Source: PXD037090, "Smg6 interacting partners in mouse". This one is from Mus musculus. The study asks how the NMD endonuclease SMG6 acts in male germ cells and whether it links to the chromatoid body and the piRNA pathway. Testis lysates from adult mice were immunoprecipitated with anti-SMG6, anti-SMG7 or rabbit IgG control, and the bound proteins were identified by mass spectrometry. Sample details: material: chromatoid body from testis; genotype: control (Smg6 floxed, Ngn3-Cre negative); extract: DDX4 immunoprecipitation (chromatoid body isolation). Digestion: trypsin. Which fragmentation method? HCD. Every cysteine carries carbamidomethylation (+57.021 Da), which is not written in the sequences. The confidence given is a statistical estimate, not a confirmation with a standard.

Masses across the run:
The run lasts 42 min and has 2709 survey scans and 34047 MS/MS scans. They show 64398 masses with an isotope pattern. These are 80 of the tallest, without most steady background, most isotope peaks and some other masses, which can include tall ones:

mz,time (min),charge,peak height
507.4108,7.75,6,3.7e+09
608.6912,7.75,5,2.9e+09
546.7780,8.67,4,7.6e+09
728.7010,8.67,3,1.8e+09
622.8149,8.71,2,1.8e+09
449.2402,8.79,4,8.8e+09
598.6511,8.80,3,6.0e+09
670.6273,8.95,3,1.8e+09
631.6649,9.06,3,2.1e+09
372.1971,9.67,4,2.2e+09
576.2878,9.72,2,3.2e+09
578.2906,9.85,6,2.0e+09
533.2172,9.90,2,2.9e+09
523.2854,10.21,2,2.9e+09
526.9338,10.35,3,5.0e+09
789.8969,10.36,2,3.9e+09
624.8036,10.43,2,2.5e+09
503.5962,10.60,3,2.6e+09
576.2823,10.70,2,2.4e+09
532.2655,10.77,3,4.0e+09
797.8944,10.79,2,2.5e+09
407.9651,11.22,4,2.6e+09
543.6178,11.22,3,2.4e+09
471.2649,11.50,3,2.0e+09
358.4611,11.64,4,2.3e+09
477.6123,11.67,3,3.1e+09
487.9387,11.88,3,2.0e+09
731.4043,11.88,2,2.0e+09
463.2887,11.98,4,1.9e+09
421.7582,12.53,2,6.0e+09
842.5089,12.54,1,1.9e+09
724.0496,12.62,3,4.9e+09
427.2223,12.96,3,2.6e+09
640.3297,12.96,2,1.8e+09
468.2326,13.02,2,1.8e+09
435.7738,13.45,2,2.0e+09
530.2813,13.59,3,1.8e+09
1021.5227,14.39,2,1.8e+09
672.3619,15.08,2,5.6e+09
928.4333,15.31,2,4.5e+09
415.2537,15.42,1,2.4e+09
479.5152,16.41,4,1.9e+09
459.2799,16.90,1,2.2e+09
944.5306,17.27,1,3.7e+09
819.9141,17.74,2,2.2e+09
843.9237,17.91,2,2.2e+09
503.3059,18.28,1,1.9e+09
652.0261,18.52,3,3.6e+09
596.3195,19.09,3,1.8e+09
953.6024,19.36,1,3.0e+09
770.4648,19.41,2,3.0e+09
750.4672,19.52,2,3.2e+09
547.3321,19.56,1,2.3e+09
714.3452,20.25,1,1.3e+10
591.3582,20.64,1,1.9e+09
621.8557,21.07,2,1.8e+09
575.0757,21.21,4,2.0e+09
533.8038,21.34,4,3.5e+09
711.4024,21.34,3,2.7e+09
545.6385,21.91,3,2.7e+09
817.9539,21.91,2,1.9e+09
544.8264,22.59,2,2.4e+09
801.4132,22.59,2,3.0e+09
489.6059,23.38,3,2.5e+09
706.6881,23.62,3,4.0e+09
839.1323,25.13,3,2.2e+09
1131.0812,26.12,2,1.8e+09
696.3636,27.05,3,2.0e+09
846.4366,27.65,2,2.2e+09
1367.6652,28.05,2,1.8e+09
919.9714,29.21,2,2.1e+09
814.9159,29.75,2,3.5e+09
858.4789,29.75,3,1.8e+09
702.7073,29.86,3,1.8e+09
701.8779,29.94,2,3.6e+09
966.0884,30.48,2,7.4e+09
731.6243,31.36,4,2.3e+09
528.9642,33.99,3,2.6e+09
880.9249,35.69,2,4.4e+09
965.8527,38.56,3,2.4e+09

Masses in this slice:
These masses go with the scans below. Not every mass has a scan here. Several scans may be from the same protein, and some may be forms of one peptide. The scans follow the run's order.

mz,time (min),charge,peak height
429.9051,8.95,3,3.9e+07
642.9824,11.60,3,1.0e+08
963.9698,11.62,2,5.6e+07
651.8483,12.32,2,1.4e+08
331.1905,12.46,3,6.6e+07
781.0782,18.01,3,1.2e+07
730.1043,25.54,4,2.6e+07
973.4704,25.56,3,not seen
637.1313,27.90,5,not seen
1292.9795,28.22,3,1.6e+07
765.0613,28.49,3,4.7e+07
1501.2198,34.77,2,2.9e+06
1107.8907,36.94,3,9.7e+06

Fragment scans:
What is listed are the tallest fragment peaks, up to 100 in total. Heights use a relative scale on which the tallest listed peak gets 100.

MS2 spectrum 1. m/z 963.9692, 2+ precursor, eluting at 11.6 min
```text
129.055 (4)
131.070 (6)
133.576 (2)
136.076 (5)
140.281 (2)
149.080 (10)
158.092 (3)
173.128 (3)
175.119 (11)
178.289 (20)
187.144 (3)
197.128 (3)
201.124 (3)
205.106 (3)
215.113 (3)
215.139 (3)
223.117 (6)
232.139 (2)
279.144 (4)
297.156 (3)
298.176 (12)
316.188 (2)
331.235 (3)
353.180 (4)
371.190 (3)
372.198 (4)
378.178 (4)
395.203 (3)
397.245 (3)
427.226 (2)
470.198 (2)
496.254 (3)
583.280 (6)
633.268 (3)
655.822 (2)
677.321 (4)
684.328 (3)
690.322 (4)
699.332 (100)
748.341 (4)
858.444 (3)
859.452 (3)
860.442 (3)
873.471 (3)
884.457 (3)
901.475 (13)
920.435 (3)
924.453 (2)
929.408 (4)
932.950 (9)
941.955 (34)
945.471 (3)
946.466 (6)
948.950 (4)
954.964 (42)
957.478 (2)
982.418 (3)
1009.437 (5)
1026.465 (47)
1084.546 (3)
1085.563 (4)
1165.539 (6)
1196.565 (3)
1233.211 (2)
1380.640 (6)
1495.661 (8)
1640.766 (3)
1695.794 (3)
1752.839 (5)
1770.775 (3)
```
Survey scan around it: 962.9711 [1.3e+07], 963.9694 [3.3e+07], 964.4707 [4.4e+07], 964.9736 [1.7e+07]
First choice: LTTVDSQRPGGMTSTYGR
How sure: 0.99
Could also be: -
Source protein: Transcription elongation factor SPT5 (Supt5h, O55201)
Marked peaks:
699.33	y13++
1026.47	y10
954.96	prec-H2O++
901.48	b8
298.18	b3-H2O
175.12	y1
1495.66	y14-NH3
1165.54	y11-NH3
583.28	y5
1380.64	y13-NH3
1752.84	b17
1009.44	y10-NH3
136.08	imm Y
748.34	y14-NH3++
372.20	int(SQR)
929.41	y9
690.32	y13-H2O++
378.18	y3-NH3
395.20	y3
215.14	b2
684.33	y6
496.25	y4
397.25	b4-H2O
158.09	y1-NH3
215.11	y2-NH3
197.13	b2-H2O
187.14	a2
1695.79	b16
201.12	int(TV)
173.13	int(TV-CO)
884.46	b8-NH3
232.14	y2
655.82	y12++
316.19	b3

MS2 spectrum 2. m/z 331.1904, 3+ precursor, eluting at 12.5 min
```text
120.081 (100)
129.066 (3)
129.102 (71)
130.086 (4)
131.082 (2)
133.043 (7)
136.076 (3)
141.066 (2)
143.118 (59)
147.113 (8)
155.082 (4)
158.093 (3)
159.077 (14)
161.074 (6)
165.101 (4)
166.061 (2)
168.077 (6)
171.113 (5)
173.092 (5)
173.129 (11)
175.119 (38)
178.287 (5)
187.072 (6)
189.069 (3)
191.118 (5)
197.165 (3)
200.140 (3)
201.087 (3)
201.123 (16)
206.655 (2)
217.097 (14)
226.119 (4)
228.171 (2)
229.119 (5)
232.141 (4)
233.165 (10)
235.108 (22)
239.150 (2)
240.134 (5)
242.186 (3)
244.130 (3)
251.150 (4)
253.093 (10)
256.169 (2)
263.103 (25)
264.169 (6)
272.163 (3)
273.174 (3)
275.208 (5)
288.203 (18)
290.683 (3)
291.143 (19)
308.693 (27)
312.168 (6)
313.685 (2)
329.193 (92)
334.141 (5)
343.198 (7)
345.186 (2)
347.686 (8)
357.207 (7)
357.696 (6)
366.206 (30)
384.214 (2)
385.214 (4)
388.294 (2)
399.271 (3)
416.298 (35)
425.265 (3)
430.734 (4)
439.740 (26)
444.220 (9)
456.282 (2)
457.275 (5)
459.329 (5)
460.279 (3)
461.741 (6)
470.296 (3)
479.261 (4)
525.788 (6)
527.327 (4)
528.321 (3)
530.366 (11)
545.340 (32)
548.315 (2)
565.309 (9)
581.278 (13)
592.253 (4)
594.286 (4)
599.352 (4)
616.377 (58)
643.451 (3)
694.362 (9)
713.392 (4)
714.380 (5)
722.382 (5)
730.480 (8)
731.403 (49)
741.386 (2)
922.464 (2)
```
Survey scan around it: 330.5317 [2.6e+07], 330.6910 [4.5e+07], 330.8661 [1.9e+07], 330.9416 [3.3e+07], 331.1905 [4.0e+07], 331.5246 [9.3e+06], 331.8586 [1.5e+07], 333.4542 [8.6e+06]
First choice: LFDAEKIR
How sure: 0.99
Could also be: -
Source protein: Transcription elongation factor SPT5 (Supt5h, O55201)
Marked peaks:
120.08	imm F
616.38	y5
731.40	y6
175.12	y1
416.30	y3
545.34	y4
366.21	y6++
308.69	y5++
439.74	y7++
263.10	int(FD)
235.11	int(FD-CO)
288.20	y2
159.08	int(DA-CO)
233.17	a2
187.07	int(DA)
357.70	y6-NH3++
264.17	y4-H2O++
334.14	int(FDA)
173.09	int(AE-CO)
714.38	y6-NH3
599.35	y5-NH3
527.33	y4-H2O
430.73	y7-H2O++
713.39	y6-H2O
242.19	int(KI)
158.09	y1-NH3
201.09	int(AE)
399.27	y3-NH3
273.17	y4++
200.14	y3-NH3++
Likely co-fragmented peptide: AGMSLAALKK (3+, m/z 330.53): b2 129.07, y1 147.11, y2 275.21, y3 388.29, y4 459.33, y5 530.37, y6 643.45, y7 730.48

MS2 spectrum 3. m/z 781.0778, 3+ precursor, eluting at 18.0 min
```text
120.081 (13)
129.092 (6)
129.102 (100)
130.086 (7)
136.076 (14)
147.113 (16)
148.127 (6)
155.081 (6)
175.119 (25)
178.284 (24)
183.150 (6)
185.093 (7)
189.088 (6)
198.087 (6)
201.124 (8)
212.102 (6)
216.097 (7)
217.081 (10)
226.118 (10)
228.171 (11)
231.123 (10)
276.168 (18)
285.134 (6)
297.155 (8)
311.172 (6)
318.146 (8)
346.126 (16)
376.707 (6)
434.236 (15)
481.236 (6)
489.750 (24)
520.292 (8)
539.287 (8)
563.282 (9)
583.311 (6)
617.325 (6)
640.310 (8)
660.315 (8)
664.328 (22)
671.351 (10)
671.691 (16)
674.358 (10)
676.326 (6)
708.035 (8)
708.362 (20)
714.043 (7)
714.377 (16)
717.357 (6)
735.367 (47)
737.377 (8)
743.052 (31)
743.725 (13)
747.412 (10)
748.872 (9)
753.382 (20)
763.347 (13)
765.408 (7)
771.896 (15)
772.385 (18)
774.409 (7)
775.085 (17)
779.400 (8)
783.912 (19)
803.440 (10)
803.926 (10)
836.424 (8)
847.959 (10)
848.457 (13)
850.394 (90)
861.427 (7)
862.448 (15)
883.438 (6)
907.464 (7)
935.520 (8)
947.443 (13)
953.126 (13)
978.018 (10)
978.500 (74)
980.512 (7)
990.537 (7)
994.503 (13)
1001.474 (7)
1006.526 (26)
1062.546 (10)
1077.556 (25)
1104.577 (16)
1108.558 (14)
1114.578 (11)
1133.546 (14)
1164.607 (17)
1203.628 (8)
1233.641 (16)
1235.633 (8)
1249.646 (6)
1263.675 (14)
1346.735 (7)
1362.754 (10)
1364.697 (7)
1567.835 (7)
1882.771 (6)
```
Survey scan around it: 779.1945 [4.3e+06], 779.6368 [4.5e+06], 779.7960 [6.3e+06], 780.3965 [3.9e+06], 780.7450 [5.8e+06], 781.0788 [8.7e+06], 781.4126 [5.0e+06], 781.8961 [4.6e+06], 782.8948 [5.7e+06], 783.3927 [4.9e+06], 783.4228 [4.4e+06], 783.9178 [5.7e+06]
First choice: ISQGPYKGYIGVVKDATESTAR with an M+1 precursor
How sure: 0.99
Could also be: -
Source protein: Transcription elongation factor SPT5 (Supt5h, O55201)
Marked peaks:
850.39	y8
978.50	y9
735.37	y7
743.05	y21+++
1006.53	y19++
1077.56	y10
175.12	y1
489.75	y9++
664.33	y6
783.91	y15++
775.09	prec-NH3+++
1164.61	b11
1233.64	y12
714.38	y20+++ isotope
671.69	y19+++ isotope
434.24	y4
136.08	imm Y
1263.68	b12
994.50	b9
848.46	y16++ isotope
228.17	int(VK)
847.96	y16++
978.02	y18++
217.08	int(ES)
803.44	b15++
671.35	y19+++
1362.75	b13
563.28	y5
539.29	y10++
201.12	b2
318.15	int(GPY)
774.41	b7
216.10	int(SQ)
714.04	y20+++
1346.74	y13
481.24	y9-NH3++
617.33	y12++
311.17	b3-H2O
189.09	int(ST)
717.36	y7-H2O
198.09	int(SQ-H2O)
155.08	int(GP)

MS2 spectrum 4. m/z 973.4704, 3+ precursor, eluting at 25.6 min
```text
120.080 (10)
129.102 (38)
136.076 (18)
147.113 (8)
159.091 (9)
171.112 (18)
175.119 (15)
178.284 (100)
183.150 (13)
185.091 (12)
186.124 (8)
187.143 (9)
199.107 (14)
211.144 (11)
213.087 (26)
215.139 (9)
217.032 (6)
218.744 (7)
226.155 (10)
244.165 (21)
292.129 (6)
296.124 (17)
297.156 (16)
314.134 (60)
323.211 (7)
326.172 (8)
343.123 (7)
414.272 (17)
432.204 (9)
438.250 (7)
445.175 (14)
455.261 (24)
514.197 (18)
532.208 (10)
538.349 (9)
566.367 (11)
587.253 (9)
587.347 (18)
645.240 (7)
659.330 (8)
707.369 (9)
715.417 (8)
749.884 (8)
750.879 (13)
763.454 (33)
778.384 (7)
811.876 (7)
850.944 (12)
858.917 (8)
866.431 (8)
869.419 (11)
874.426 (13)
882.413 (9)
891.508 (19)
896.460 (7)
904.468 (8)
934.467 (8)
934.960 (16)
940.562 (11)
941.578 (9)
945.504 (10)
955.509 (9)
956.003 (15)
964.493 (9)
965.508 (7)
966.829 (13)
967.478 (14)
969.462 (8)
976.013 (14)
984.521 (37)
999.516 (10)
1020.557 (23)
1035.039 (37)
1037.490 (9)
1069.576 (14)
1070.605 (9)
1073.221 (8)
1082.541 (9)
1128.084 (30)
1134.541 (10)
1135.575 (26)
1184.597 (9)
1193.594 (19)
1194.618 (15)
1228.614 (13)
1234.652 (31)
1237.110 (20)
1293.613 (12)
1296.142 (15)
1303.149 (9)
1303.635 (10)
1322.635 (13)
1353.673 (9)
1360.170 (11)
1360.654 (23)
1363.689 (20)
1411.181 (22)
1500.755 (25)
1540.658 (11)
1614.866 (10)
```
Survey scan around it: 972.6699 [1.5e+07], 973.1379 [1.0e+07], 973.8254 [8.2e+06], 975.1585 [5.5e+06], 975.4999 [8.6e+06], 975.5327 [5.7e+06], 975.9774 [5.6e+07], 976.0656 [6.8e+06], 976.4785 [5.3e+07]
First choice: PTDMSMWTGPLSLHEVDEQPQHLLR with an M+1 precursor
How sure: 0.99
Could also be: -
Source protein: Phosphatidylethanolamine-binding protein 2 (Pbp2, Q8VIN1)
Marked peaks:
314.13	b3
984.52	y17++
1035.04	y18++
763.45	y6
1234.65	y10
1128.08	y19++
1135.58	y9
1500.76	y12
1020.56	y8
1237.11	y21++
1363.69	y11
891.51	y7
1193.59	y20++
171.11	a2
514.20	b5-H2O
296.12	b3-H2O
175.12	y1
956.00	y16++
976.01	y17-NH3++
199.11	b2
967.48	prec-NH3+++
445.18	b4
183.15	int(PL-CO)
750.88	y12++
1228.61	y21-NH3++
1293.61	y22-H2O++
850.94	y14++
211.14	int(PL)
1360.17	y23++
532.21	b5
1184.60	y20-H2O++
159.09	imm W
538.35	y4
645.24	b6-H2O

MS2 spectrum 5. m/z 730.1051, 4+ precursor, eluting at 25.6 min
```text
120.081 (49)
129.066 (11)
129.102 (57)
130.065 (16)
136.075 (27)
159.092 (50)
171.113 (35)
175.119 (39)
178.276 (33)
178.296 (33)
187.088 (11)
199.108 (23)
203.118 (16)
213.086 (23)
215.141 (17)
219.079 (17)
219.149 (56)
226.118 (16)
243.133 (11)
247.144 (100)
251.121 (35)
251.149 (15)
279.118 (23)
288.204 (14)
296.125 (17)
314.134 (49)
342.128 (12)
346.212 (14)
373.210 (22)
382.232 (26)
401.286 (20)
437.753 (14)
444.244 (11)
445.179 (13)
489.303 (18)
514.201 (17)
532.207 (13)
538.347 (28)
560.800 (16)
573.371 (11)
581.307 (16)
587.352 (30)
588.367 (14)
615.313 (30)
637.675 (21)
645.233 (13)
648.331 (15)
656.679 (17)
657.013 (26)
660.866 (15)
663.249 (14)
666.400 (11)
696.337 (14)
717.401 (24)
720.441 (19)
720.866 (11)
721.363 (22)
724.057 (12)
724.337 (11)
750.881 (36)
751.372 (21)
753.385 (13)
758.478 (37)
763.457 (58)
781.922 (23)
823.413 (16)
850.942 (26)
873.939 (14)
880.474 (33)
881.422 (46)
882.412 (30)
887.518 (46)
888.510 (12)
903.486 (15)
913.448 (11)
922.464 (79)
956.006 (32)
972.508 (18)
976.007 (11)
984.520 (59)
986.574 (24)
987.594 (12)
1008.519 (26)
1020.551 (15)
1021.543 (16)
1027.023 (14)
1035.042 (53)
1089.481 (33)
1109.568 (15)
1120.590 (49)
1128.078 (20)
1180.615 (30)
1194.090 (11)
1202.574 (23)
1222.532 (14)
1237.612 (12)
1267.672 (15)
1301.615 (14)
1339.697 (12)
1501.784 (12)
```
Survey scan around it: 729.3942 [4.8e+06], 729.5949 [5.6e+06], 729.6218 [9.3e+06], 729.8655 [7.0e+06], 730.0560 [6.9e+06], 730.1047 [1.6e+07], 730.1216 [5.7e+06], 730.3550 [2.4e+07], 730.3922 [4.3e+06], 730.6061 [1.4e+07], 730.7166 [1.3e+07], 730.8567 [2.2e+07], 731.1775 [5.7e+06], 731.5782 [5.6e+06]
First choice: PTDMSMWTGPLSLHEVDEQPQHLLR
How sure: 0.99
Could also be: -
Source protein: Phosphatidylethanolamine-binding protein 2 (Pbp2, Q8VIN1)
Marked peaks:
984.52	y17++
763.46	y6
1035.04	y18++
159.09	imm W
314.13	b3
175.12	y1
750.88	y12++
171.11	a2
956.01	y16++
538.35	y4
382.23	y6++
850.94	y14++
657.01	y17+++ isotope
199.11	b2
637.68	y16+++
1128.08	y19++
401.29	y3
296.13	b3-H2O
514.20	b5-H2O
656.68	y17+++
1020.55	y8
437.75	y7-NH3++
663.25	b6
288.20	y2
532.21	b5
445.18	b4
645.23	b6-H2O
976.01	y17-NH3++
666.40	y5
Likely co-fragmented peptide: KLGGTIDDCELVEGLVLTQK (3+, m/z 730.06): y4 489.30, y5 588.37, y7 758.48, y8 887.52, b10 1089.48, b11 1202.57

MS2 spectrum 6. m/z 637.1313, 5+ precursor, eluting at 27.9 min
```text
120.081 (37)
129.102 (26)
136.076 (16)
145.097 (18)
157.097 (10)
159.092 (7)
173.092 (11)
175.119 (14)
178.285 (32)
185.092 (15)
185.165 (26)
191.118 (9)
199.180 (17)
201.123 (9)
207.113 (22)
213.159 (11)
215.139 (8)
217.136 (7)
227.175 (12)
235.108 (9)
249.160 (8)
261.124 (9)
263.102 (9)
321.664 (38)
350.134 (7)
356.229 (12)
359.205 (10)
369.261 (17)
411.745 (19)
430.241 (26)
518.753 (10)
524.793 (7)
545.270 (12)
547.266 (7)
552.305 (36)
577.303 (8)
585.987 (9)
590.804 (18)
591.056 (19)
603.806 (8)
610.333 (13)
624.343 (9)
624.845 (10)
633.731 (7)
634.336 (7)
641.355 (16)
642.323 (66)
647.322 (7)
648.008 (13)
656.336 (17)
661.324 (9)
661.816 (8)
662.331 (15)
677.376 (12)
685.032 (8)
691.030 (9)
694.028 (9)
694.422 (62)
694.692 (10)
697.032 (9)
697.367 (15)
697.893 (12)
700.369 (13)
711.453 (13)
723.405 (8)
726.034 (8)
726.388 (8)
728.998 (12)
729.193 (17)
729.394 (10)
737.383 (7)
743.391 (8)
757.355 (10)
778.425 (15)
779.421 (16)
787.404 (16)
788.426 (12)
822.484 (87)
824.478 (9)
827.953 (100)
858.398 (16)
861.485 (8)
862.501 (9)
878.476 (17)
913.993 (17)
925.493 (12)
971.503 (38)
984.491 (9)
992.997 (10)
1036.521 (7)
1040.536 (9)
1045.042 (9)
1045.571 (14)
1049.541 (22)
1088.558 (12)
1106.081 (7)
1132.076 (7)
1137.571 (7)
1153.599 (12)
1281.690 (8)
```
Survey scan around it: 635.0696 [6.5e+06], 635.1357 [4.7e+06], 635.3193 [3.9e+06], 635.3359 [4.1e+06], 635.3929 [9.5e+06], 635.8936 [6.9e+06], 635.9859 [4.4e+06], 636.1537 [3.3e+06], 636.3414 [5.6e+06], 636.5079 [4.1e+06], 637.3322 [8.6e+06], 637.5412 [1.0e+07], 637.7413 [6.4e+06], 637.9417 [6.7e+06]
First choice: HRPGSISWDGLDTGKLYTLILTDPDAPSR
How sure: 0.99
Could also be: -
Source protein: a variant or close relative of Phosphatidylethanolamine-binding protein 2 (Pbp2, Q8VIN1)
Marked peaks:
642.32	y6
321.66	y6++
430.24	y4
1049.54	b19++
207.11	y4-NH3++
779.42	y14-NH3++
858.40	y8
136.08	imm Y
662.33	b18+++
175.12	y1
545.27	y5
359.21	y3
993.00	b18++
518.75	b9++
757.36	y7
1040.54	b19-H2O++
661.32	b12++
984.49	b18-NH3++
603.81	b11++
547.27	b10++
1106.08	b20++
159.09	imm W
633.73	prec-NH3^5
Likely co-fragmented peptide: VIRPLDQPSSFDATPYIKDLFTCTIKR (5+, m/z 637.14): b2 213.16, b3 369.26, y5 677.38, b6 694.42, y6 778.43, b7 822.48, y7 925.49, y9 1153.60

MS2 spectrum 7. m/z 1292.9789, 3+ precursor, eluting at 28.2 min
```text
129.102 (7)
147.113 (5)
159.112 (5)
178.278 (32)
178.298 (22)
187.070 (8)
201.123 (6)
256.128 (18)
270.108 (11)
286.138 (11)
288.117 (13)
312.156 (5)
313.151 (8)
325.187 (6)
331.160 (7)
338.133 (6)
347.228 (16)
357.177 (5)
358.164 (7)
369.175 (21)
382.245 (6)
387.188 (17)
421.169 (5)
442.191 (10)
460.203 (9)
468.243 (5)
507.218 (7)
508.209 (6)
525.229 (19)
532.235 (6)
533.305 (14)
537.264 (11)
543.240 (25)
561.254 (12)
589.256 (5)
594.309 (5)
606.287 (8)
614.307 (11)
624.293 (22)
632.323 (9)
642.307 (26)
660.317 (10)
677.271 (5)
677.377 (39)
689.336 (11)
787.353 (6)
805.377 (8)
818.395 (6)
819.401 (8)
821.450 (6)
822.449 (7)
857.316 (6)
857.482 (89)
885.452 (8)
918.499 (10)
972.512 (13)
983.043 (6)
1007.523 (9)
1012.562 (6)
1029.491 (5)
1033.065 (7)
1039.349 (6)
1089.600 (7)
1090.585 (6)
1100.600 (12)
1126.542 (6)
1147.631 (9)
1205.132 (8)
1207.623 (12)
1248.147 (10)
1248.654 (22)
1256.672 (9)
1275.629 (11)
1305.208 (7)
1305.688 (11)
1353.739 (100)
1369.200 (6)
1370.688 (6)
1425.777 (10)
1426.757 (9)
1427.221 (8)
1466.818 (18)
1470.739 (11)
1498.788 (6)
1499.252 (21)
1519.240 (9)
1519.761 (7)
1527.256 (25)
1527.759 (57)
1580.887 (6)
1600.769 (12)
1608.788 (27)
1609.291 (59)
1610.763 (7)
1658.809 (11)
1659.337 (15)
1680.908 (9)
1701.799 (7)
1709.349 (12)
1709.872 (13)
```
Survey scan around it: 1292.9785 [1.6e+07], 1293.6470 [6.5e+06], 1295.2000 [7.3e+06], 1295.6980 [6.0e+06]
First choice: SSVGETVYGGSDELSDDITQ[Deamidated]QQLLPGVKDPNLWTVK
How sure: 0.35
Could also be: SSVGETVYGGSDELSDDITQQ[Deamidated]QLLPGVKDPNLWTVK 0.30; SSVGETVYGGSDELSDDITQQQ[Deamidated]LLPGVKDPNLWTVK 0.30
The fragments leave the site open.
Source protein: Transcription elongation factor SPT5 (Supt5h, O55201)
Marked peaks (top candidate):
1353.74	y12
857.48	y7
1609.29	y29++
1527.76	y28++
677.38	y12++
642.31	b7-H2O
543.24	b6-H2O
1248.65	y22++
1499.25	y27++
256.13	b3-H2O
1466.82	y13
387.19	int(VGET)
347.23	y3
533.31	y4
288.12	int(GET)
972.51	y8
561.25	b6
1100.60	y9
1709.35	y31++
1600.77	y29-NH3++
270.11	int(GET-H2O)
1470.74	y26++
1658.81	y30++
286.14	int(VGE)
660.32	b7
442.19	b5-H2O
1519.24	y28-NH3++
460.20	b5
1147.63	y20++
632.32	a7
313.15	b4-H2O
187.07	int(GE)
1205.13	y21++
805.38	b8-H2O
1427.22	y25++
331.16	b4
129.10	y1-H2O
325.19	int(PNL)
983.04	y17++
382.25	int(PGVK)
201.12	int(TV)
147.11	y1

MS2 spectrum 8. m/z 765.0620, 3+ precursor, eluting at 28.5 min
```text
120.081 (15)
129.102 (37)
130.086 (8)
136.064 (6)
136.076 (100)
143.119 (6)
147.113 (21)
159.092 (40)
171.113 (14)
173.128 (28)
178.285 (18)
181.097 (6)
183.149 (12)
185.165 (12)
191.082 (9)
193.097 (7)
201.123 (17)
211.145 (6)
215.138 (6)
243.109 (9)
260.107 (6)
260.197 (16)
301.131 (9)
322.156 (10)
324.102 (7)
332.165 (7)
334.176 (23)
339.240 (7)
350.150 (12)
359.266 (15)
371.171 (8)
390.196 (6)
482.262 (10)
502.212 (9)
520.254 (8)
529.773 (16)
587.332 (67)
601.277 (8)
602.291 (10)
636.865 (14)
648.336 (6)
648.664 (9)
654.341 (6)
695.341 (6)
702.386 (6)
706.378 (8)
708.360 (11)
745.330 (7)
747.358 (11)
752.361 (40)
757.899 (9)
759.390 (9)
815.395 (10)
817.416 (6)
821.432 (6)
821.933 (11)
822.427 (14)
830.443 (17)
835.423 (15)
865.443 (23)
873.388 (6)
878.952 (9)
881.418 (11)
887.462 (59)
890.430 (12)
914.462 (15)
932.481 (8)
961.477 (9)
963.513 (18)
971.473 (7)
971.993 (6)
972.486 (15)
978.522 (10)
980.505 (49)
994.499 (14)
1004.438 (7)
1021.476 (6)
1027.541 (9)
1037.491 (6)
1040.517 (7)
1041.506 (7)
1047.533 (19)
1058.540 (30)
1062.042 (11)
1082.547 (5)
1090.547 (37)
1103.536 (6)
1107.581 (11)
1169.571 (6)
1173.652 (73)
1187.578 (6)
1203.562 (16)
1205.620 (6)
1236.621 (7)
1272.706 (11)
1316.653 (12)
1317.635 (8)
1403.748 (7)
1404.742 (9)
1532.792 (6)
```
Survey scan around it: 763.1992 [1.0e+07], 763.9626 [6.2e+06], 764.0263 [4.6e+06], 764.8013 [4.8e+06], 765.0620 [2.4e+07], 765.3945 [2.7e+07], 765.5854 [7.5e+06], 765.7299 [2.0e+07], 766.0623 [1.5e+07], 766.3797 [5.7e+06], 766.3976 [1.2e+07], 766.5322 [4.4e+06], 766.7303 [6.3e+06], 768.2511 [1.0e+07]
First choice: LGYWNQQMVPIKEMTDVLK
How sure: 0.99
Could also be: -
Source protein: Transcription elongation factor SPT5 (Supt5h, O55201)
Marked peaks:
136.08	imm Y
1173.65	y10
587.33	y10++
887.46	y15++
980.51	y16++
159.09	imm W
129.10	y1-H2O
1090.55	y18++
334.18	b3
147.11	y1
963.51	y8
830.44	y14++
260.20	y2
359.27	y3
835.42	y7
171.11	b2
636.87	y11++
183.15	int(PI-CO)
350.15	int(YW)
1062.04	y17++
821.93	y14-NH3++
708.36	y17+++
322.16	int(YW-CO)
482.26	y8++
757.90	y13-NH3++
301.13	int(WN)
759.39	prec-NH3+++
878.95	y15-NH3++
1404.74	y12 isotope
243.11	int(NQ)
130.09	y1-NH3
520.25	b4
706.38	y6
745.33	b6-NH3
339.24	int(PIK)
1403.75	y12
1004.44	b8-NH3
821.43	y14-H2O++
873.39	b7-NH3
971.99	y16-NH3++
143.12	a2
702.39	y12++
260.11	int(QM)
817.42	y7-H2O
211.15	int(PI)

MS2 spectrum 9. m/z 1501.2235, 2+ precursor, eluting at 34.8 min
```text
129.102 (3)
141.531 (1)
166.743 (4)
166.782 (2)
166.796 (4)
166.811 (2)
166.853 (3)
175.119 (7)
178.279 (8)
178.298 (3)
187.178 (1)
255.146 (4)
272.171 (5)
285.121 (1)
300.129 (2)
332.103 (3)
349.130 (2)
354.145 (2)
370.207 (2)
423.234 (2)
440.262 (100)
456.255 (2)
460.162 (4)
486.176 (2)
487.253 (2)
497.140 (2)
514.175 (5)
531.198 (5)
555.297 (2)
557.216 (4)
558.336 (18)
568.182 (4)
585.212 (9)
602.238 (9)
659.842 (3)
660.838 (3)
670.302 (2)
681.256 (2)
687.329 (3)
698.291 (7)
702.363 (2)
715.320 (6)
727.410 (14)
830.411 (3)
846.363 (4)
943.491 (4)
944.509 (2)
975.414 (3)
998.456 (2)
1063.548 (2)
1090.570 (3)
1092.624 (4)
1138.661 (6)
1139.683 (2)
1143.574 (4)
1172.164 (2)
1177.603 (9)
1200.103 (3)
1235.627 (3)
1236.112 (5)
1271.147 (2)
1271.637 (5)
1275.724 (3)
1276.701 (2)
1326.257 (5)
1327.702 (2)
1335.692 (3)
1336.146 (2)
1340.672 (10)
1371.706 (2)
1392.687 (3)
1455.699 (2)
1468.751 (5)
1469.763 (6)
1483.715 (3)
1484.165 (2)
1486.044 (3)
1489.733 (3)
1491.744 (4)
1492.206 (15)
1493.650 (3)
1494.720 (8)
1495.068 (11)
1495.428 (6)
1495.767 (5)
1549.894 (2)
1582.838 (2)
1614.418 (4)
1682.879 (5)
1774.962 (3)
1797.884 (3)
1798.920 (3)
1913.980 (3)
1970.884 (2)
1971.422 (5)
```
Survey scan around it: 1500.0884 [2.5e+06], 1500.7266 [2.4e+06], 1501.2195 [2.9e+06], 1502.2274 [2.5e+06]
First choice: CGNQAAIMELDDTLKYSFLQFDPAPR with an M+1 precursor
How sure: 0.99
Could also be: -
Source protein: Serine/threonine-protein phosphatase 2A catalytic subunit beta isoform (Ppp2cb, P62715) (or a close relative)
Marked peaks:
440.26	y4
1492.21	prec-NH3++
1340.67	y11
602.24	b6
585.21	b6-NH3
1177.60	y10
698.29	b7-NH3
175.12	y1
715.32	b7
1469.76	y12 isotope
1468.75	y12
1682.88	y14
514.18	b5-NH3
272.17	y2
531.20	b5
460.16	b4
255.15	y2-NH3
943.49	y8
1143.57	y19++
846.36	b8
830.41	y7
975.41	b9
332.10	b3
1200.10	y20++
1235.63	y21++
1797.88	y15
1090.57	y9
687.33	a7
1271.15	y22++
702.36	y6
555.30	y5
423.23	y4-NH3
300.13	int(GNQ)

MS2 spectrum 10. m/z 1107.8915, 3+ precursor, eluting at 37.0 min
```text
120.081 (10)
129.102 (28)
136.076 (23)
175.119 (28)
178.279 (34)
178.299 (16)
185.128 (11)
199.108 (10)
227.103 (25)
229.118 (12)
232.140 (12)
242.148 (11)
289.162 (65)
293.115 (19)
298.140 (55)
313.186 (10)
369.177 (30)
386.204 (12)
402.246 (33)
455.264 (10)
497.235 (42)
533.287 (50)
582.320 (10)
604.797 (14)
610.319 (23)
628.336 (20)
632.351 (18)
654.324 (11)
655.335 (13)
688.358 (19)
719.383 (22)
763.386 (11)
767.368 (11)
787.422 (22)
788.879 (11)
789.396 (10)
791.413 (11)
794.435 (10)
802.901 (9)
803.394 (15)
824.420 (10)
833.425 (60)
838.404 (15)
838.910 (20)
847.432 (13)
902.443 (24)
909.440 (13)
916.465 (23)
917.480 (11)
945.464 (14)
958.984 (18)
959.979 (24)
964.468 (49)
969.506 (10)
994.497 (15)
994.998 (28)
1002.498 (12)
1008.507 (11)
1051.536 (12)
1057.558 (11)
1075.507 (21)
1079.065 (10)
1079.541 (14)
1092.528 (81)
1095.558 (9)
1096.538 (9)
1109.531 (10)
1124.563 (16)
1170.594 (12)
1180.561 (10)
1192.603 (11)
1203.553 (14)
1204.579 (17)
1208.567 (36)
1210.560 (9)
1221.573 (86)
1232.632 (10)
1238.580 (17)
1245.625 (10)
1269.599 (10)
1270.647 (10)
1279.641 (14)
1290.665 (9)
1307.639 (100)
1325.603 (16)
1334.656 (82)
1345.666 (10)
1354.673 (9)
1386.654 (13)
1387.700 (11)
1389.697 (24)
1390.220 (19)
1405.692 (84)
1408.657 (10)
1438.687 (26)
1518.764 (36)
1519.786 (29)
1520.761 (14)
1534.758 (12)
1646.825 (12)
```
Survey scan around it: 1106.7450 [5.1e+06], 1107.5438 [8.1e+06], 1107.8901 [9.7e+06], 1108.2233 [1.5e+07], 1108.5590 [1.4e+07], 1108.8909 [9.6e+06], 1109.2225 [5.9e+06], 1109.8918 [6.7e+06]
First choice: HKGFAFVEYEVPEAAQLALEQMNSVMLGGR
How sure: 0.90
Could also be: -
Source protein: Poly(U)-binding-splicing factor PUF60 (Puf60, Q3UEB3)
Marked peaks:
1307.64	b11
1221.57	y11
1405.69	y13
1334.66	y12
1092.53	y10
289.16	y3
833.43	y8
298.14	int(PEA)
533.29	y5
964.47	y9
497.24	int(PEAAQ)
1518.76	y14
1208.57	b10
402.25	y4
369.18	int(PEAA)
995.00	b18++ isotope
175.12	y1
227.10	int(PE)
902.44	b16++
610.32	int(PEAAQL)
136.08	imm Y
916.47	b8
719.38	y7
787.42	b7
1075.51	y10-NH3
838.91	b15++ isotope
293.12	int(EY)
688.36	b6
632.35	y6
958.98	b17++
994.50	b18++
838.40	b15++
1079.54	b9
604.80	b10++
1203.55	y11-H2O
1279.64	a11
1386.65	b25-NH3++
1170.59	b21-H2O++
1646.83	y15
229.12	int(VE)
1051.54	a9
232.14	y2
1387.70	y13-H2O
767.37	b13++
654.32	b11++
1057.56	y20++
242.15	int(QL)
185.13	int(LA)
313.19	int(AQL)
120.08	imm F
199.11	int(PE-CO)
1345.67	b24++
802.90	b14++

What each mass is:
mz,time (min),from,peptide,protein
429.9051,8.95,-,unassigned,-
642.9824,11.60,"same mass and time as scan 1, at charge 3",LTTVDSQRPGGMTSTYGR,Supt5h
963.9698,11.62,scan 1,LTTVDSQRPGGMTSTYGR,Supt5h
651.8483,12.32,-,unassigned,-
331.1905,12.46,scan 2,LFDAEKIR,Supt5h
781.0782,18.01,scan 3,ISQGPYKGYIGVVKDATESTAR with an M+1 precursor,Supt5h
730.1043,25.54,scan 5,PTDMSMWTGPLSLHEVDEQPQHLLR,Pbp2
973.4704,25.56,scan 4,PTDMSMWTGPLSLHEVDEQPQHLLR with an M+1 precursor,Pbp2
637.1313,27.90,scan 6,HRPGSISWDGLDTGKLYTLILTDPDAPSR,a variant or close relative of Pbp2
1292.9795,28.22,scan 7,SSVGETVYGGSDELSDDITQ[Deamidated]QQLLPGVKDPNLWTVK (site uncertain),Supt5h
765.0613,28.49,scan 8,LGYWNQQMVPIKEMTDVLK,Supt5h
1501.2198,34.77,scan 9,CGNQAAIMELDDTLKYSFLQFDPAPR with an M+1 precursor,Ppp2cb (or a close relative)
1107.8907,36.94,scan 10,HKGFAFVEYEVPEAAQLALEQMNSVMLGGR,Puf60

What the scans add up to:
- Scans 1, 2, 3, 7 and 8: 5 peptides of Transcription elongation factor SPT5 (Supt5h, O55201). These scans cover residues 146-181, 245-263, 337-344, 706-727 and 744-761 of its 1082 residues.
- Scans 4, 5 and 6: 2 peptides of Phosphatidylethanolamine-binding protein 2 (Pbp2, Q8VIN1) or of its close relatives.